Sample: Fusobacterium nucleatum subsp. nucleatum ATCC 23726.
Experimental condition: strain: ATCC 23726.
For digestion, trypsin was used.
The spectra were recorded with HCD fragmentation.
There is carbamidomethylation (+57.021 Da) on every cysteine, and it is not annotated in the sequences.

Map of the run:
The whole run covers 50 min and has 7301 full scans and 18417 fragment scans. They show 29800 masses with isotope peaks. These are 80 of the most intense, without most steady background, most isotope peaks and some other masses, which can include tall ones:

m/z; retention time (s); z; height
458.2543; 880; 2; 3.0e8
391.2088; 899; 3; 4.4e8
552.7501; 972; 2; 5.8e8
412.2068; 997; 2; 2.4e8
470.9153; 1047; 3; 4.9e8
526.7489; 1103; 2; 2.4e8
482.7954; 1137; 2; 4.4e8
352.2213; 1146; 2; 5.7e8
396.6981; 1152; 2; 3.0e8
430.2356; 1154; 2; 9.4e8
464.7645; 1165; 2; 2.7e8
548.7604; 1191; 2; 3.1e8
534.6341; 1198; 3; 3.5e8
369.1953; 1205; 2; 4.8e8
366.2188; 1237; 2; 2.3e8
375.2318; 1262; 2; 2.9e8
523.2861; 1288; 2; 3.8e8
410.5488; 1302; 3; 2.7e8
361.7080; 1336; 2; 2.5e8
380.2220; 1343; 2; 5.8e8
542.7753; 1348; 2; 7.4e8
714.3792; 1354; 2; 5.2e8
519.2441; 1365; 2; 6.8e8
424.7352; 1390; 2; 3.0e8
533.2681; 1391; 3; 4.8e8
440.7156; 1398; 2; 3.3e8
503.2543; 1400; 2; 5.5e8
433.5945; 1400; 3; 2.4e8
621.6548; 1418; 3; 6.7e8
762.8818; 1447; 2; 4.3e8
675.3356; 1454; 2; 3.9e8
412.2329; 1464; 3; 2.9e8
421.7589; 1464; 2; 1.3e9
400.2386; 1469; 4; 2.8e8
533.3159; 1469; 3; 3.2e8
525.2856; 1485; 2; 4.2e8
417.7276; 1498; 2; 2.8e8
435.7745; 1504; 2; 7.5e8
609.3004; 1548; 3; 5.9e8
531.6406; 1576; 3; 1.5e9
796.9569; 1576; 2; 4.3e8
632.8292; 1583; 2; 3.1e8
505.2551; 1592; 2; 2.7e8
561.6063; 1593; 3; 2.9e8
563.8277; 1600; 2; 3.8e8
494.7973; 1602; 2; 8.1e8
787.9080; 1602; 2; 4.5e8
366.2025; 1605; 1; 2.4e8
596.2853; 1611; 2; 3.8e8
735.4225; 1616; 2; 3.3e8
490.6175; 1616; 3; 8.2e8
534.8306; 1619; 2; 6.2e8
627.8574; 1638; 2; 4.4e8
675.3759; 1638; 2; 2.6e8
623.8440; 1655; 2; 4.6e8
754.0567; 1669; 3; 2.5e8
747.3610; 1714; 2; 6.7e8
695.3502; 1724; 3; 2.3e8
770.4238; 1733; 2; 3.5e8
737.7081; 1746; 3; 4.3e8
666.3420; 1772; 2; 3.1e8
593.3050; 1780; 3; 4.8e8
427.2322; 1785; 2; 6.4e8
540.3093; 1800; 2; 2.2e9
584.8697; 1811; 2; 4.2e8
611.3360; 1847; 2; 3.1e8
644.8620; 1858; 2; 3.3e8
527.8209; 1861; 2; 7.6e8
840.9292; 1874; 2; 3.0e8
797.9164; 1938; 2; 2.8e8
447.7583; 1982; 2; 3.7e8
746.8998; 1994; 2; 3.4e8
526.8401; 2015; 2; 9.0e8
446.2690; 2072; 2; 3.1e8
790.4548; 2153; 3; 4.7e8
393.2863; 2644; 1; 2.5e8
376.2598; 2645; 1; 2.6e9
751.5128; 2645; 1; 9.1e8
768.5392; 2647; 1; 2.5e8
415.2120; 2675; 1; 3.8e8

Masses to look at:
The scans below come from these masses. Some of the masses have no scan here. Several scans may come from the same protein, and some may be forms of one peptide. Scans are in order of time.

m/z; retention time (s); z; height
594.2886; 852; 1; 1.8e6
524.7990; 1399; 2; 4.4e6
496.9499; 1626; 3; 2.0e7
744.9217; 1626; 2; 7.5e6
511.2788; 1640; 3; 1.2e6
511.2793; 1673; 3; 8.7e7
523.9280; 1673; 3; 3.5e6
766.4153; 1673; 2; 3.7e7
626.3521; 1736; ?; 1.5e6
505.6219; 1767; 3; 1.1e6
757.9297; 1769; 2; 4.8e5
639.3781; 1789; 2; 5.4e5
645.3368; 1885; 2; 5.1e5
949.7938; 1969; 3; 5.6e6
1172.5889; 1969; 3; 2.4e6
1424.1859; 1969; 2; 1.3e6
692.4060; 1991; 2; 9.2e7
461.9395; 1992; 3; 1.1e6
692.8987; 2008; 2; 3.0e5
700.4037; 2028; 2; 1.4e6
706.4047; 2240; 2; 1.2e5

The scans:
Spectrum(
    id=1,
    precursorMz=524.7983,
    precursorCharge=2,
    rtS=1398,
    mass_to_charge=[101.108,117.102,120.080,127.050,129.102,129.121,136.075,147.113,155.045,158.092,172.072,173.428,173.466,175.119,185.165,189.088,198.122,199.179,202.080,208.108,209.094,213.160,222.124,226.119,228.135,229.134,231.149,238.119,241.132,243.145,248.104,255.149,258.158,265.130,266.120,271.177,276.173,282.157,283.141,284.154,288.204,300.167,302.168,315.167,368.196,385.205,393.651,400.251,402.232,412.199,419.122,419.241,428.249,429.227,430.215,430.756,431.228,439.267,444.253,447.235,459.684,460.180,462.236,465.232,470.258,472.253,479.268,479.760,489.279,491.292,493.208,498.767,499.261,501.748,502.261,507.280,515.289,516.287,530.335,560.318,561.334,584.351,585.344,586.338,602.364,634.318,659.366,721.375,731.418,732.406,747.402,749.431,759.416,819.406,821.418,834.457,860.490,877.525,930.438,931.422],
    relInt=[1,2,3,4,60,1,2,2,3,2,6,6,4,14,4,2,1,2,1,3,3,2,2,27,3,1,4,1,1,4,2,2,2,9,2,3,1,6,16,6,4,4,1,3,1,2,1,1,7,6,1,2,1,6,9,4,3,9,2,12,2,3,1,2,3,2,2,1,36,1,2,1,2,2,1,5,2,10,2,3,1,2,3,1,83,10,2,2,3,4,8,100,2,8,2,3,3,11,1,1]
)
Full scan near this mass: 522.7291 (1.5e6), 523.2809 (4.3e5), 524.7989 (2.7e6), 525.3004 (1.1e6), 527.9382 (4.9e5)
Interpretation: GNKFLSNIR - 0.99
Source protein: Ribosome-binding ATPase YchF (ychF, D5RB30)
Fragment annotation: y1 +R at 175.12, y2 +I at 288.20, y4 +SN at 489.28, y5 +L at 602.36, y6 +F at 749.43, y7 +K at 877.53, y7++ at 439.27, b2 +GN at 172.07, b3 +K at 300.17, b4 +F at 447.24, b5 +L at 560.32, y1-NH3 at 158.09, y2-NH3 at 271.18, y4-NH3 at 472.25, y5-H2O at 584.35, y6-H2O at 731.42, y6-NH3 at 732.41, y7-NH3++ at 430.76, b2-NH3 at 155.05, b3-H2O at 282.16, b3-NH3 at 283.14, b4-H2O at 429.23, a4 at 419.24, precursor-NH3++ at 516.29, int NI at 228.14, int NK at 243.15, int KF at 276.17, int LSN at 315.17, int LSNI at 428.25, int FLSN at 462.24, Imm-K at 101.11, Imm-F at 120.08

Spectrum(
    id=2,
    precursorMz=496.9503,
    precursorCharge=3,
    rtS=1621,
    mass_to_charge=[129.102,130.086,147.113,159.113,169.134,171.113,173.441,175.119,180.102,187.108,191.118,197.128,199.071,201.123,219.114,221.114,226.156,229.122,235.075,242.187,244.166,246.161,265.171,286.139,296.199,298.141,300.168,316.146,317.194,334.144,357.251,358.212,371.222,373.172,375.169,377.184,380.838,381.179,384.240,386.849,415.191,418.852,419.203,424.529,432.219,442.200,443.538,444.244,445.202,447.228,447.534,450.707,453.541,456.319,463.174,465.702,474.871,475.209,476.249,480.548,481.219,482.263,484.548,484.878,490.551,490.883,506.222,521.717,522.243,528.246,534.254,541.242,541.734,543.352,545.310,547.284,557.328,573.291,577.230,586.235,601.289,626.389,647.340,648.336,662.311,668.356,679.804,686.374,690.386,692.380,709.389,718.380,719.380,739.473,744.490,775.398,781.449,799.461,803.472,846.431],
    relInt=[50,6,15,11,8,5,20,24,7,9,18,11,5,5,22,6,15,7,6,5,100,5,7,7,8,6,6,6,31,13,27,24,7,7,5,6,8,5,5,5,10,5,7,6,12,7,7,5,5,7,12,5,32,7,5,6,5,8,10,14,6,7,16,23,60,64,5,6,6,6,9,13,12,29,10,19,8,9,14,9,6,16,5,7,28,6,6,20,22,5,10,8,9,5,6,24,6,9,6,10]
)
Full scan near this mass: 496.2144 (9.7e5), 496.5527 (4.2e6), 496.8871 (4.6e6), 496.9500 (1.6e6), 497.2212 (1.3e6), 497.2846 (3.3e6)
Interpretation: IKESVELM(ox)SVLPK - 0.99
Source protein: Ribosome-binding ATPase YchF (ychF, D5RB30)
Fragment annotation: y1 +K at 147.11, y2 +P at 244.17, y3 +L at 357.25, y4 +V at 456.32, y5 +S at 543.35, y6 +M(ox) at 690.39, y7 +L at 803.47, b2 +IK at 242.19, b5 +ESV at 557.33, b6 +E at 686.37, b7 +L at 799.46, y1-H2O at 129.10, y1-NH3 at 130.09, y2-H2O at 226.16, y6-CH4SO at 626.39, y7-CH4SO at 739.47, b7-H2O at 781.45, int M(ox)SV at 334.14, int KESV at 444.24, int LM(ox)SV at 447.23

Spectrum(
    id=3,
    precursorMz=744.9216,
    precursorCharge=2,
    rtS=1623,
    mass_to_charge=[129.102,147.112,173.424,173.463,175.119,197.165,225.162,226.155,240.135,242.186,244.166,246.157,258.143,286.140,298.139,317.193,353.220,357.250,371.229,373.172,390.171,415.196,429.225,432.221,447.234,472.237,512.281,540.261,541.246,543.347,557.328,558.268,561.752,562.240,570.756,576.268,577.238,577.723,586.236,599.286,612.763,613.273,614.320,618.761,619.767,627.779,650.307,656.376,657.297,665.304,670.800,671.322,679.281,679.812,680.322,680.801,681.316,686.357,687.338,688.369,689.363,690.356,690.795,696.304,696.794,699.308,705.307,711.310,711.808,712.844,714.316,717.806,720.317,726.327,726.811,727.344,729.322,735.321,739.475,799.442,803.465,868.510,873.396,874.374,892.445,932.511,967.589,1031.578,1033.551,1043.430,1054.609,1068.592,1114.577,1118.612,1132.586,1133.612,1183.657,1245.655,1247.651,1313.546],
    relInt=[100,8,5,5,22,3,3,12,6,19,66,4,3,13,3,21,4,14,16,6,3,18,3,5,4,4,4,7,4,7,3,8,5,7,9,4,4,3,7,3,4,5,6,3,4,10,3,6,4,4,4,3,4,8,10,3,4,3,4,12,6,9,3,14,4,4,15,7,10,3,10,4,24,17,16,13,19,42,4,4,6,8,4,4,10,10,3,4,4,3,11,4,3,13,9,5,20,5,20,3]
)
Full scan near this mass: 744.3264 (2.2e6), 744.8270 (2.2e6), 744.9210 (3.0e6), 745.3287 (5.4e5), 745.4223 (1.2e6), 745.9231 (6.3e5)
Same neutral mass as scan 2, in a different charge state and at about the same time. Shared peaks include that scan's b2, b5, y1, y2, y3, y5 and y7.
Interpretation: IKESVELM(ox)SVLPK - 0.99
Source protein: Ribosome-binding ATPase YchF (ychF, D5RB30)
Fragment annotation: y1 +K at 147.11, y2 +P at 244.17, y3 +L at 357.25, y5 +SV at 543.35, y7 +LM(ox) at 803.47, y8 +E at 932.51, y9 +V at 1031.58, y10 +S at 1118.61, y11 +E at 1247.65, y12++ +K at 688.37, b2 +IK at 242.19, b3 +E at 371.23, b5 +SV at 557.33, b7 +EL at 799.44, b10 +M(ox)SV at 1132.59, b11 +L at 1245.66, y1-H2O at 129.10, y2-H2O at 226.16, y8-CH4SO at 868.51, y10-CH4SO at 1054.61, y11-CH4SO at 1183.66, y12-CH4SO++ at 656.38, b2-NH3 at 225.16, b3-H2O at 353.22, b10-CH4SO at 1068.59, b10-H2O at 1114.58, int ELM(ox) at 390.17

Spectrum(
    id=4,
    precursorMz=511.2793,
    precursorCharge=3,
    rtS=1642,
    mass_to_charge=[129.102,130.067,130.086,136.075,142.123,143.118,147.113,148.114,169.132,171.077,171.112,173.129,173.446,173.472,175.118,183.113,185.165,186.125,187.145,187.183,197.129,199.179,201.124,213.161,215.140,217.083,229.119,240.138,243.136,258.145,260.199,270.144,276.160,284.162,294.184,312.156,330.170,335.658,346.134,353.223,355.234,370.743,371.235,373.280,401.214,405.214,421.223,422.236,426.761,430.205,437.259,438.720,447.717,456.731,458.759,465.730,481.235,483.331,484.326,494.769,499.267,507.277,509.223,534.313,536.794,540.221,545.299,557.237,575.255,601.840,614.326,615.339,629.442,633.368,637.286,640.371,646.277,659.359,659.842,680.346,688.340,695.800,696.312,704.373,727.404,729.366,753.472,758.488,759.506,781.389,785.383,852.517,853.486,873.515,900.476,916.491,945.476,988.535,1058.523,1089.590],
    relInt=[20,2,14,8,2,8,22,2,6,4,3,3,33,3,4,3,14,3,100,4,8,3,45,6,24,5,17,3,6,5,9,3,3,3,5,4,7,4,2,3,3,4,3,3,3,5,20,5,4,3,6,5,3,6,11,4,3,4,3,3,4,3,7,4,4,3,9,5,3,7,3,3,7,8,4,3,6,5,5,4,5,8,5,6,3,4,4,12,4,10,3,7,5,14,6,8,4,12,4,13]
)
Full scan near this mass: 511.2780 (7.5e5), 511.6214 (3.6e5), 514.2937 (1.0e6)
Interpretation: TLDLTDDEKQILK - 0.99
Source protein: Ribosome-binding ATPase YchF (ychF, D5RB30)
Fragment annotation: y1 +K at 147.11, y2 +L at 260.20, y3 +I at 373.28, y3++ at 187.15, y5 +KQ at 629.44, y6 +E at 758.49, y7 +D at 873.52, y7++ at 437.26, y8 +D at 988.54, y8++ at 494.77, y9 +T at 1089.59, y9++ at 545.30, y10++ +L at 601.84, y11++ +D at 659.36, b2 +TL at 215.14, b3 +D at 330.17, y1-H2O at 129.10, y1-NH3 at 130.09, y4-H2O at 483.33, y4-NH3 at 484.33, y6-H2O++ at 370.74, y6-NH3++ at 371.24, y9-NH3++ at 536.79, b2-H2O at 197.13, b3-H2O at 312.16, int QIL at 355.23

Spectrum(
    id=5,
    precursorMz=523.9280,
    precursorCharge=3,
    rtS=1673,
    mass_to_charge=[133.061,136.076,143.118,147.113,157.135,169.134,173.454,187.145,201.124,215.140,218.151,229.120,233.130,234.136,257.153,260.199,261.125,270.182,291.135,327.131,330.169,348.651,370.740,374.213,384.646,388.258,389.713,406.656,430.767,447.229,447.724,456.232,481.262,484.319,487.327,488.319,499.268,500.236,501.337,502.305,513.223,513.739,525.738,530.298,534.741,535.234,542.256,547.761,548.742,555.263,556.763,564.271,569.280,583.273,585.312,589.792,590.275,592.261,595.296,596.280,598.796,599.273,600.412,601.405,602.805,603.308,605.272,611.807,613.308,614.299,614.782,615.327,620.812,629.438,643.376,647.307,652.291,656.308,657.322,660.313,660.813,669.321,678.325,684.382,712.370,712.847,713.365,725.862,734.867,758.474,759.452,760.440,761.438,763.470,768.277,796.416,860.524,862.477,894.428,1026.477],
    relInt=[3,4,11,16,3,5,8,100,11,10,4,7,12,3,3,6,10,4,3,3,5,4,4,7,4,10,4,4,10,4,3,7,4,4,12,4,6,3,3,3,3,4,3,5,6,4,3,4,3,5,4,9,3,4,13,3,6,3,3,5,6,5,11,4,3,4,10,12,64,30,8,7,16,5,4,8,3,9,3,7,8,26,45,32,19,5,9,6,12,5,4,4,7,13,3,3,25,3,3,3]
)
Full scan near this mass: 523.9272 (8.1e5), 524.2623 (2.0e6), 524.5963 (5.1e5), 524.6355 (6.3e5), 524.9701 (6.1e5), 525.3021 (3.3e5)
Compared with scan 4, this peptide measures about 37.95 Da heavier. Recurring here: scan 4's b2, b3, y1, y2, y3++, y5 and y6. Moved by the same mass, divided by the ion's charge: scan 4's y7++ to 456.23, y8 to 1026.48, y8++ to 513.74, y9++ to 564.27, y10++ to 620.81.
Interpretation: TLDLTDDEKQILK + a calcium ion in place of two protons (+37.947 Da) (site open) - 0.90
Source protein: Ribosome-binding ATPase YchF (ychF, D5RB30)
Fragment annotation: y1 +K at 147.11, y2 +L at 260.20, y3++ +I at 187.15, y4 +Q at 501.34, y5 +K at 629.44, y6 +E at 758.47, y7++ +D(ca) at 456.23, y8 +D at 1026.48, y8++ at 513.74, y9++ +T at 564.27, y10++ +L at 620.81, y11++ +D at 678.33, y12++ +L at 734.87, b2 +TL at 215.14, b3 +D at 330.17, y4-NH3 at 484.32, y6-H2O++ at 370.74, y7-NH3 at 894.43, y7-H2O++ at 447.23, y7-NH3++ at 447.72, y9-H2O++ at 555.26, y10-H2O++ at 611.81, y11-H2O++ at 669.32, y12-H2O++ at 725.86

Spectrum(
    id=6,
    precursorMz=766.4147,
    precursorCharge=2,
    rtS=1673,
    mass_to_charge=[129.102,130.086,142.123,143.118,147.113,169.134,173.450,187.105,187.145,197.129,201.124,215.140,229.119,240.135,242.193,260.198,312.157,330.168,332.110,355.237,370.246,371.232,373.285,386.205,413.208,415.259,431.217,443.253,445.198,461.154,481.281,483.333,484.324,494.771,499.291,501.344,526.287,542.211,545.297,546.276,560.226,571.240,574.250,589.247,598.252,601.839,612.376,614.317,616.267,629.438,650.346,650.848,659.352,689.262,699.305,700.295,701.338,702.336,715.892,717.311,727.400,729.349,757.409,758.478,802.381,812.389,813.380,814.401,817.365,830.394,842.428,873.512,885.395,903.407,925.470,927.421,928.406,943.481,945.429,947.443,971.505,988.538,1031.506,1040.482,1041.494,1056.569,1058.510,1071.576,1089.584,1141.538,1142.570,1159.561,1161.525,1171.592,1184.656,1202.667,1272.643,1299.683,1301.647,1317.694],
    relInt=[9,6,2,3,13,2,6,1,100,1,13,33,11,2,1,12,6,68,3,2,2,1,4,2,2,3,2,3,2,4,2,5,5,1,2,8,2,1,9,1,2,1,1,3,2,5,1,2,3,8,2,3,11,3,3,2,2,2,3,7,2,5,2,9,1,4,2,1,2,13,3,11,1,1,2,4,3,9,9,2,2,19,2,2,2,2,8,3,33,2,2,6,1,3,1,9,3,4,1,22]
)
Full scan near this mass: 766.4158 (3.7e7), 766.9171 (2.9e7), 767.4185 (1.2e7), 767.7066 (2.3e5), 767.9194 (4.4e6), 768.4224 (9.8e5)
Same neutral mass as scan 4, in a different charge state. The peaks in common include scan 4's y6, y7, y8, y8++, y9, y9++, y10++ and y11++.
Interpretation: TLDLTDDEKQILK - 0.99
Source protein: Ribosome-binding ATPase YchF (ychF, D5RB30)
Fragment annotation: y1 +K at 147.11, y2 +L at 260.20, y3 +I at 373.29, y4 +Q at 501.34, y5 +K at 629.44, y6 +E at 758.48, y7 +D at 873.51, y8 +D at 988.54, y8++ at 494.77, y9 +T at 1089.58, y9++ at 545.30, y10 +L at 1202.67, y10++ at 601.84, y11 +D at 1317.69, y11++ at 659.35, y12++ +L at 715.89, b2 +TL at 215.14, b3 +D at 330.17, b4 +L at 443.25, b8 at 903.41, b9 +K at 1031.51, b10 +Q at 1159.56, b11 +I at 1272.64, y1-H2O at 129.10, y1-NH3 at 130.09, y4-H2O at 483.33, y4-NH3 at 484.32, y6-NH3++ at 371.23, y8-NH3 at 971.51, y9-H2O at 1071.58, y10-H2O at 1184.66, y11-H2O at 1299.68, y11-H2O++ at 650.35, y11-NH3++ at 650.85, b2-H2O at 197.13, b3-H2O at 312.16, b5-H2O at 526.29, b8-H2O at 885.40, b10-H2O at 1141.54, a2 at 187.15, a4 at 415.26, precursor-H2O++ at 757.41, int LD-CO at 201.12, int LD at 229.12, int TDD at 332.11, int QIL at 355.24, int KQI at 370.25, int EKQ at 386.21, int DLTD at 445.20, int TDDE at 461.15, int EKQI at 499.29

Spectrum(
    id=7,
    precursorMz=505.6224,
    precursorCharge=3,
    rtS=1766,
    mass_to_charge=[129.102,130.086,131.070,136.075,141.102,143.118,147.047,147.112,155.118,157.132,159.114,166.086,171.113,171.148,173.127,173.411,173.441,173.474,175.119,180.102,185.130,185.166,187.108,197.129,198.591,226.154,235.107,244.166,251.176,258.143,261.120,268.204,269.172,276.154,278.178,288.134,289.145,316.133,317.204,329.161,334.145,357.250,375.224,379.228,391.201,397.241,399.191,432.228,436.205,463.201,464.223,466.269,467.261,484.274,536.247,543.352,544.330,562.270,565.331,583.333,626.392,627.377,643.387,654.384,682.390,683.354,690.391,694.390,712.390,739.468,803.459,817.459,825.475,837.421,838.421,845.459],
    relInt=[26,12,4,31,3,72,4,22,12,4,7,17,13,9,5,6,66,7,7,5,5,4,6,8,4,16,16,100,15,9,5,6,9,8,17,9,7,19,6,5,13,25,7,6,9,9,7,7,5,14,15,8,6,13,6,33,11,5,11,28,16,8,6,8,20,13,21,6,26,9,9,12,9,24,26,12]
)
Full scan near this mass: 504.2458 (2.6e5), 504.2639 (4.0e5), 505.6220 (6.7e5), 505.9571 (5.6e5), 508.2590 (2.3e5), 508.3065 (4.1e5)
Against scan 2, the neutral mass is about 26.02 Da heavier. The peaks in common include scan 2's y1, y2, y3, y5, y6 and y7. Moved by the same mass: scan 2's b2 to 268.20, b6 to 712.39, b7 to 825.48.
Interpretation: (+26)-IKESVELM(ox)SVLPK - 0.85; or another sequence or form - 0.15
Source protein: Ribosome-binding ATPase YchF (ychF, D5RB30)
Fragment annotation: y1 +K at 147.11, y2 +P at 244.17, y3 +L at 357.25, y5 +SV at 543.35, y6 +M(ox) at 690.39, y7 +L at 803.46, b2 +(+26)-IK at 268.20, b3 +E at 397.24, b4 +S at 484.27, b6 +VE at 712.39, b7 +L at 825.48, y1-H2O at 129.10, y1-NH3 at 130.09, y2-H2O at 226.15, y6-CH4SO at 626.39, y7-CH4SO at 739.47, b2-NH3 at 251.18, b3-H2O at 379.23, b4-H2O at 466.27, b5-H2O at 565.33, b6-H2O at 694.39, int M(ox)SV-H2O at 316.13, int M(ox)SV at 334.15

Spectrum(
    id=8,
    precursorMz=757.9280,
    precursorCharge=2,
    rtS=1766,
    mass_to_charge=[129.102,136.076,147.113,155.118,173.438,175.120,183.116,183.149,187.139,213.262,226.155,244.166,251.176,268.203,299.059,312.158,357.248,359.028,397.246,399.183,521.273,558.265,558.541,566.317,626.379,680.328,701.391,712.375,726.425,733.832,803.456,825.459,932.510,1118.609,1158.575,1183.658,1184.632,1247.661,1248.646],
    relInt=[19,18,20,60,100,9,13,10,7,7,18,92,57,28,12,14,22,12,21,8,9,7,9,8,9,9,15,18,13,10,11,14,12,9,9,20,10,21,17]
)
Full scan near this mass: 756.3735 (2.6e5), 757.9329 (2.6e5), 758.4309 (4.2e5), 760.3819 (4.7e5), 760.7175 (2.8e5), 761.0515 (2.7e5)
The same neutral mass as scan 7, in a different charge state and at about the same time. Shared peaks include that scan's b2, b3, b6, b7, y1, y2, y3 and y7.
Interpretation: (+26)-IKESVELM(ox)SVLPK - 0.90
Source protein: Ribosome-binding ATPase YchF (ychF, D5RB30)
Fragment annotation: y1 +K at 147.11, y2 +P at 244.17, y3 +L at 357.25, y7 at 803.46, y8 +E at 932.51, y10 +SV at 1118.61, y11 +E at 1247.66, b2 +(+26)-IK at 268.20, b3 +E at 397.25, b6 +SVE at 712.38, b7 +L at 825.46, y1-H2O at 129.10, y2-H2O at 226.16, y11-CH4SO at 1183.66, b2-NH3 at 251.18, b5-NH3 at 566.32, b9-H2O++ at 521.27

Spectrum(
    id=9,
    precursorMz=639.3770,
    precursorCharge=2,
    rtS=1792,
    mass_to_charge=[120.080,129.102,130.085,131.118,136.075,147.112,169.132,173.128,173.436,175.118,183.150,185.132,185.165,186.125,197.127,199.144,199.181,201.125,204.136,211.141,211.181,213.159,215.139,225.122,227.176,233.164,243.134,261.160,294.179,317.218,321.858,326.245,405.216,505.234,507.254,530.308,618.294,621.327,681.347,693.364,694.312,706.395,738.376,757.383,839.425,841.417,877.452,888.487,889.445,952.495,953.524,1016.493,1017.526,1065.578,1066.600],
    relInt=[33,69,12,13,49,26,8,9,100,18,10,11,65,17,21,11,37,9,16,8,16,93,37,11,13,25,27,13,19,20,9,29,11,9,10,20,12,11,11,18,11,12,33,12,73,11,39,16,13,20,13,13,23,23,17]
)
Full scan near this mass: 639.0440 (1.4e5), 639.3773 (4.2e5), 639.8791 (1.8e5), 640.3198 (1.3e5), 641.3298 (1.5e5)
Interpretation: VILITGGSGYLGK - 0.99
Source protein: Oxidoreductase, short chain dehydrogenase/reductase family protein (HMPREF0397_1946, D5RFG1)
Fragment annotation: y1 +K at 147.11, y2 +G at 204.14, y3 +L at 317.22, y7 at 681.35, y8 +G at 738.38, y9 +T at 839.43, y10 +I at 952.50, y11 +L at 1065.58, b2 +VI at 213.16, b3 +L at 326.25, y1-H2O at 129.10, y1-NH3 at 130.09, y2-H2O at 186.13, a2 at 185.17, Imm-Y at 136.08

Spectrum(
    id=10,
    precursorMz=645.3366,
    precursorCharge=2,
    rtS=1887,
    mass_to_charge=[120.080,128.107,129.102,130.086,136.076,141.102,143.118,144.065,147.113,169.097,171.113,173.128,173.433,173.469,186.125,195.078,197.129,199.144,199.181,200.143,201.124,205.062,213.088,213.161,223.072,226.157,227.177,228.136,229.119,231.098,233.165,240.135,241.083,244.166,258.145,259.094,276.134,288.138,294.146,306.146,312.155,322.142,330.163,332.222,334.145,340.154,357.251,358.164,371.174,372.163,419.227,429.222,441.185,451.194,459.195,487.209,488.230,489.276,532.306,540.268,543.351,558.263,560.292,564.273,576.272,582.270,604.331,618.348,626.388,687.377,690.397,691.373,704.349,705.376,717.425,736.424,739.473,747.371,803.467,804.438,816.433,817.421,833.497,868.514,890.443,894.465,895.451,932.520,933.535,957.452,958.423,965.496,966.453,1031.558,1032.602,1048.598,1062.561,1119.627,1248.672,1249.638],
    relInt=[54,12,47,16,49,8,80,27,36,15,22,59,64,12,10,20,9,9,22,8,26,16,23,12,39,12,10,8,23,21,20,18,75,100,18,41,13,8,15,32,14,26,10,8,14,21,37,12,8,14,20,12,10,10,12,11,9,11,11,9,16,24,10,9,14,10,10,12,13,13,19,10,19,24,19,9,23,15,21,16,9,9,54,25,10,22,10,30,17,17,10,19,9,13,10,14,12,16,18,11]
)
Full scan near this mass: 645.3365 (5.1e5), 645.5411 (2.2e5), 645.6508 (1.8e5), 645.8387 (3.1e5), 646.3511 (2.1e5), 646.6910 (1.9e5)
Against scan 3, this peptide measures about 199.17 Da lighter. The peaks in common include that scan's y1, y2, y3, y5, y7 and y8. Shifted by that mass: scan 3's b5 to 358.16 (b3 here).
Interpretation: (ac)-ESVELM(ox)SVLPK - 0.85; or another sequence or form - 0.15
Source protein: Ribosome-binding ATPase YchF (ychF, D5RB30)
Fragment annotation: y1 +K at 147.11, y2 +P at 244.17, y3 +L at 357.25, y5 +SV at 543.35, y6 +M(ox) at 690.40, y7 +L at 803.47, y8 +E at 932.52, b2 +(ac)-ES at 259.09, b3 +V at 358.16, b4 +E at 487.21, y1-H2O at 129.10, y1-NH3 at 130.09, y2-H2O at 226.16, y6-CH4SO at 626.39, y7-CH4SO at 739.47, y8-CH4SO at 868.51, b2-H2O at 241.08, b3-H2O at 340.15, b5-H2O at 582.27, a1 at 144.07, a2 at 231.10, a3 at 330.16, int M(ox)SV at 334.15

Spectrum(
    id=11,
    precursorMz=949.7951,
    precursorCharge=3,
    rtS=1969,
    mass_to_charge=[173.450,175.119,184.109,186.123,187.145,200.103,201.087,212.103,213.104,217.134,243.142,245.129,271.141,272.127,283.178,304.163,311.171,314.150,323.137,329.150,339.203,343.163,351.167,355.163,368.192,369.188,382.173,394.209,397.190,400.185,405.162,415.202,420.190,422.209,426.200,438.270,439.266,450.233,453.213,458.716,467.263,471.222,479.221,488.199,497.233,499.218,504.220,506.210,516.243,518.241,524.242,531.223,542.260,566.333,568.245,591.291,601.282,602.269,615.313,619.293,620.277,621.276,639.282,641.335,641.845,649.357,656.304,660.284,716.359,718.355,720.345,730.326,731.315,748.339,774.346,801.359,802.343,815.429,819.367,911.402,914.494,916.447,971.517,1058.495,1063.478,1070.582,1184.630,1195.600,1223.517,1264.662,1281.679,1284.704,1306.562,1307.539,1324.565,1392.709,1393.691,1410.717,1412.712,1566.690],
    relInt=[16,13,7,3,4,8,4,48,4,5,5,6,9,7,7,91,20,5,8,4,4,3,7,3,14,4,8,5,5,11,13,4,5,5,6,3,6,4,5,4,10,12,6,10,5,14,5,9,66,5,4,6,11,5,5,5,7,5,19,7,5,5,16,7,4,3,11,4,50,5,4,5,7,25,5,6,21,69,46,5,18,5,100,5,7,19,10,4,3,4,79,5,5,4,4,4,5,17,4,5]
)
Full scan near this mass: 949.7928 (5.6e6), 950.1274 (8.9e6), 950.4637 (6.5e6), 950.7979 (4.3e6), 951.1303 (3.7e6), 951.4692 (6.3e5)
Interpretation: AGAAEAANYPFCTIEPNVGVVTVPDER - 0.99
Source protein: Ribosome-binding ATPase YchF (ychF, D5RB30)
Fragment annotation: y1 +R at 175.12, y2 +E at 304.16, y4 +PD at 516.24, y5 +V at 615.31, y6 +T at 716.36, y7 +V at 815.43, y8 +V at 914.49, y9 +G at 971.52, y10 +V at 1070.58, y11 +N at 1184.63, y12 +P at 1281.68, y12++ at 641.34, y13 +E at 1410.72, b3 +AGA at 200.10, b4 +A at 271.14, b5 +E at 400.19, b6 +A at 471.22, b7 +A at 542.26, b8 +N at 656.30, b9 +Y at 819.37, b11 +PF at 1063.48, b12 +C at 1223.52, b13 +T at 1324.57, b15 +IE at 1566.69, y4-NH3 at 499.22, y12-NH3 at 1264.66, y13-H2O at 1392.71, y13-NH3 at 1393.69, b5-H2O at 382.17, b6-H2O at 453.21, b7-H2O at 524.24, b8-NH3 at 639.28, b9-H2O at 801.36, b9-NH3 at 802.34, b13-H2O at 1306.56, b13-NH3 at 1307.54, int PN-CO at 184.11, int AE at 201.09, int PN at 212.10, int PF-CO at 217.13, int PF at 245.13, int AAE at 272.13, int PNV at 311.17, int AAEA at 343.16, int PNVG at 368.19, int PFC at 405.16, int AANY at 420.19, int PNVGV at 467.26, int PFCT at 506.21, int PNVGVV at 566.33, int PFCTI at 619.29, int PFCTIE at 748.34, int PN isotope at 213.10

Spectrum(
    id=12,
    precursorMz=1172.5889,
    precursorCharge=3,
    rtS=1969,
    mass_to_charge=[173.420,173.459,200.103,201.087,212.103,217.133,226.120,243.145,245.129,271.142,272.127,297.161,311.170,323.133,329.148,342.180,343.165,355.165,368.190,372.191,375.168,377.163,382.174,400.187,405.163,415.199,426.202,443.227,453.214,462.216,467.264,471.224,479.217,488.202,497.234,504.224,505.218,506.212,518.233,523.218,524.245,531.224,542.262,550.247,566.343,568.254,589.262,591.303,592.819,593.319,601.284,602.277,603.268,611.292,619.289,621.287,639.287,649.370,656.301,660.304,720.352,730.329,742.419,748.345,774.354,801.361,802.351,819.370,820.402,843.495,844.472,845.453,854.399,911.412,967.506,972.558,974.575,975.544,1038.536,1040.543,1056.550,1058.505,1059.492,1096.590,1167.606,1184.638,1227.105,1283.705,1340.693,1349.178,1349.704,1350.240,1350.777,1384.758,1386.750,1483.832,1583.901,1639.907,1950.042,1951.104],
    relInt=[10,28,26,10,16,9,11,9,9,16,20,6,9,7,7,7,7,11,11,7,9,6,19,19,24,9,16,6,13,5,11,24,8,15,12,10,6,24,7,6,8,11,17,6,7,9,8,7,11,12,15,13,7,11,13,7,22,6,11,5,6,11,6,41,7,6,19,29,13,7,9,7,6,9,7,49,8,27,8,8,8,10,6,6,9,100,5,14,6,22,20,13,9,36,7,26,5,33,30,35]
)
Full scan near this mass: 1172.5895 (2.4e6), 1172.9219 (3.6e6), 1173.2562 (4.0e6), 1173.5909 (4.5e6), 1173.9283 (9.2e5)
Compared with scan 11, this peptide measures about 668.38 Da heavier. Recurring here: scan 11's b3, b4, b5, b6, b7, b8 and b9. Moved by the same mass: scan 11's y1 to 843.50 (y7 here), y2 to 972.56 (y8 here), y4 to 1184.64 (y10 here), y5 to 1283.71 (y11 here), y6 to 1384.76 (y12 here).
Interpretation: AGAAEAANYPFCTIEPNVGVVTVPDERLNELAK - 0.99
Source protein: Ribosome-binding ATPase YchF (ychF, D5RB30)
Fragment annotation: y7 at 843.50, y8 +E at 972.56, y10 +PD at 1184.64, y10++ at 592.82, y11 +V at 1283.71, y12 +T at 1384.76, y13 +V at 1483.83, y13++ at 742.42, y15 +GV at 1639.91, y18 +PNV at 1950.04, y18++ at 975.54, y20++ +IE at 1096.59, y24++ at 1349.18, b3 +AGA at 200.10, b4 +A at 271.14, b5 +E at 400.19, b6 +A at 471.22, b7 +A at 542.26, b8 +N at 656.30, b9 +Y at 819.37, y10-NH3 at 1167.61, y24-NH3++ at 1340.69, b5-H2O at 382.17, b6-H2O at 453.21, b7-H2O at 524.25, b8-NH3 at 639.29, b9-H2O at 801.36, b9-NH3 at 802.35, a4 at 243.15, a5 at 372.19, a6 at 443.23, int AE at 201.09, int PN at 212.10, int PF-CO at 217.13, int PF at 245.13, int AAE at 272.13, int GAAE at 329.15, int AAEA at 343.17, int NYP at 375.17, int PFC at 405.16, int PNVGV at 467.26, int PFCT at 506.21, y10++ isotope at 593.32

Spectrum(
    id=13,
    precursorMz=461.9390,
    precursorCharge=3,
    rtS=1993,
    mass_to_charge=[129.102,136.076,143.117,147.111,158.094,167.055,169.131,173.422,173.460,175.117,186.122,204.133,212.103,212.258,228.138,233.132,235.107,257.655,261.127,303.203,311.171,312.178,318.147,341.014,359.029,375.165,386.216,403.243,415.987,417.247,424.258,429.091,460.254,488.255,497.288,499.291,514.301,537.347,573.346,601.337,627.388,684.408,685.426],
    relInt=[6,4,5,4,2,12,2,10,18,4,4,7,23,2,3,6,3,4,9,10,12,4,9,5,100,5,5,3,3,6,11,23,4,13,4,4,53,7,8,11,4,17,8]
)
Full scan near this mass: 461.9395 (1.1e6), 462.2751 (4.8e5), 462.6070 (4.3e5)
Interpretation: M(ox)IGIGIVGLPNVGK - 0.99
Source protein: Ribosome-binding ATPase YchF (ychF, D5RB30)
Fragment annotation: y1 +K at 147.11, y2 +G at 204.13, y3 +V at 303.20, y4 +N at 417.25, y5 +P at 514.30, y5++ at 257.66, y6 +L at 627.39, y7 +G at 684.41, b2 +M(ox)I at 261.13, b3 +G at 318.15, b5 +IG at 488.26, b6 +I at 601.34, y1-H2O at 129.10, y2-H2O at 186.12, b5-CH4SO at 424.26, a2 at 233.13, a6 at 573.35, int PNV at 311.17

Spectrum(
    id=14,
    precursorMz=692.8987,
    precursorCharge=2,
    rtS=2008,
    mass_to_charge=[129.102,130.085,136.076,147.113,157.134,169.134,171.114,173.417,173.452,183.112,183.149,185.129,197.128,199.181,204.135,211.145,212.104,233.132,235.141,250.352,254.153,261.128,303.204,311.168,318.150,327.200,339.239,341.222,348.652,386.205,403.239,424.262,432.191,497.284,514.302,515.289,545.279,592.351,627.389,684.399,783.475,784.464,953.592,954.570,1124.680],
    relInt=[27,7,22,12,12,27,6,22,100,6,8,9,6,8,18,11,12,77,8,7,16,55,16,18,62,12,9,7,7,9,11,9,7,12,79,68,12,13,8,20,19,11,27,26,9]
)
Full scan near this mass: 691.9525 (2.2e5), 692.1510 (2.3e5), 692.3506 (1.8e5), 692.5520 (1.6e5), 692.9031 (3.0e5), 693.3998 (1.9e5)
Interpretation: none found

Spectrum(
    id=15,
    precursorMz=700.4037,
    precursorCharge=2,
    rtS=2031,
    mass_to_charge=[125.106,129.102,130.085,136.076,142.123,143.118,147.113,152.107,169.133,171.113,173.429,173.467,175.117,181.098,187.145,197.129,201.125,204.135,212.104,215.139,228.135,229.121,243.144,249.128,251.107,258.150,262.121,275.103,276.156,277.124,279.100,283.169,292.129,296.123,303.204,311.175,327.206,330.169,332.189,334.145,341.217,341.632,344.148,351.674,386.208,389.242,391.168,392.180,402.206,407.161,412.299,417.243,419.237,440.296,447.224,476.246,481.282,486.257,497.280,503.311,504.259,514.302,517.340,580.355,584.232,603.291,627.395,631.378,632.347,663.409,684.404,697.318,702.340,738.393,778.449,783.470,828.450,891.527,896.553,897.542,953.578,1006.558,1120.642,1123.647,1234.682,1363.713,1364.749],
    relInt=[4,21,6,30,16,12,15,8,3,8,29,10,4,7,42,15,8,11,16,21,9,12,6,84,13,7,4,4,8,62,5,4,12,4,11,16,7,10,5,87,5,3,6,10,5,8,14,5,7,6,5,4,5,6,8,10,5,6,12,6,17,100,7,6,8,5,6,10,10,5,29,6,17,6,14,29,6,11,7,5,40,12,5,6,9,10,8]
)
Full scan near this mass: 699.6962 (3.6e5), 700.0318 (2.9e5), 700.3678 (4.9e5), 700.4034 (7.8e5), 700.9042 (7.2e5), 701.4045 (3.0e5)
Relative to scan 13, this peptide measures about 16.00 Da heavier. The peaks in common include that scan's y1, y2, y3, y4, y5, y6 and y7. Moved by the same mass: scan 13's b2 to 277.12, b3 to 334.15.
Interpretation: M(diox)IGIGIVGLPNVGK - 0.80; or another sequence or form - 0.20
Source protein: Ribosome-binding ATPase YchF (ychF, D5RB30), if the peptide is right
Fragment annotation: y1 +K at 147.11, y2 +G at 204.14, y3 +V at 303.20, y4 +N at 417.24, y5 +P at 514.30, y6 +L at 627.40, y7 +G at 684.40, y8 +V at 783.47, y9 +I at 896.55, y10 +G at 953.58, b2 +M(diox)I at 277.12, b3 +G at 334.15, b4 +I at 447.22, y1-H2O at 129.10, y1-NH3 at 130.09, y5-NH3 at 497.28, a2 at 249.13, int IG-CO at 143.12, int IG at 171.11, int PN at 212.10, int GIG at 228.14, int IGIG at 341.22

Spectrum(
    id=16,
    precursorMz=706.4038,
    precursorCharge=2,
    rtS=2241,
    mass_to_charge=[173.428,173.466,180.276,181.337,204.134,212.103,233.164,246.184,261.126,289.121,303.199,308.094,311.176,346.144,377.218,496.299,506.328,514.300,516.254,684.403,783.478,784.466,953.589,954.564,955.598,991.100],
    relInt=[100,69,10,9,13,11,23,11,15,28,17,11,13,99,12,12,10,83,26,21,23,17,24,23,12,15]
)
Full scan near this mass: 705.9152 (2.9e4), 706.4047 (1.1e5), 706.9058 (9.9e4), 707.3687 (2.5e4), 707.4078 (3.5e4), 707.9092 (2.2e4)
Compared with scan 13, this peptide measures about 28.00 Da heavier. Shared peaks include that scan's y2, y3, y5 and y7. Moved by the same mass: that scan's b2 to 289.12, b3 to 346.14, b5 to 516.25.
Interpretation: (fo)-M(ox)IGIGIVGLPNVGK - 0.90
Source protein: Ribosome-binding ATPase YchF (ychF, D5RB30)
Fragment annotation: y2 +GK at 204.13, y3 +V at 303.20, y5 +PN at 514.30, y7 +GL at 684.40, y8 +V at 783.48, y10 +GI at 953.59, b2 +(fo)-M(ox)I at 289.12, b3 +G at 346.14, b5 +IG at 516.25, a2 at 261.13, int PN at 212.10

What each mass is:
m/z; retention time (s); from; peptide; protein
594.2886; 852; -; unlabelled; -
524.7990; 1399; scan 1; GNKFLSNIR; ychF
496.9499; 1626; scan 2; IKESVELM(ox)SVLPK; ychF
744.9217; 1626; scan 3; IKESVELM(ox)SVLPK; ychF
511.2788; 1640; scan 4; TLDLTDDEKQILK; ychF
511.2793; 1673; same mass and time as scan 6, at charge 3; TLDLTDDEKQILK; ychF
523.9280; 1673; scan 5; TLDLTDDEKQILK plus a calcium ion in place of two protons (+37.947 Da), site not determined; ychF
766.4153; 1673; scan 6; TLDLTDDEKQILK; ychF
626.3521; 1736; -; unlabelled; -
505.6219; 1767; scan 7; (+26)-IKESVELM(ox)SVLPK; ychF
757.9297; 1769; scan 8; (+26)-IKESVELM(ox)SVLPK; ychF
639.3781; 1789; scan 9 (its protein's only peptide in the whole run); VILITGGSGYLGK; Oxidoreductase, short chain dehydrogenase/reductase family protein (D5RFG1) (rests on one peptide)
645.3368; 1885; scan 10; (ac)-ESVELM(ox)SVLPK; ychF
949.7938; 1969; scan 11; AGAAEAANYPFCTIEPNVGVVTVPDER; ychF
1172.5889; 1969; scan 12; AGAAEAANYPFCTIEPNVGVVTVPDERLNELAK; ychF
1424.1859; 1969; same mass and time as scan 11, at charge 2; AGAAEAANYPFCTIEPNVGVVTVPDER; ychF
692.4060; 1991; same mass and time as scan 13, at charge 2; M(ox)IGIGIVGLPNVGK; ychF
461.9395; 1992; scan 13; M(ox)IGIGIVGLPNVGK; ychF
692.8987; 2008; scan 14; unlabelled; -
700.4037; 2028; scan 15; M(diox)IGIGIVGLPNVGK (uncertain); ychF, if the peptide is right
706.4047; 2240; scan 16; (fo)-M(ox)IGIGIVGLPNVGK; ychF

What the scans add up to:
- Scans 1, 2, 3, 4, 5, 6, 7, 8, 10, 11, 12, 13 and 16: 7 peptides of Ribosome-binding ATPase YchF (ychF, D5RB30). These scans cover residues 1-14, 24-56, 87-95, 155-167 and 180-192 of its 364 residues. Scan 15 may belong here too.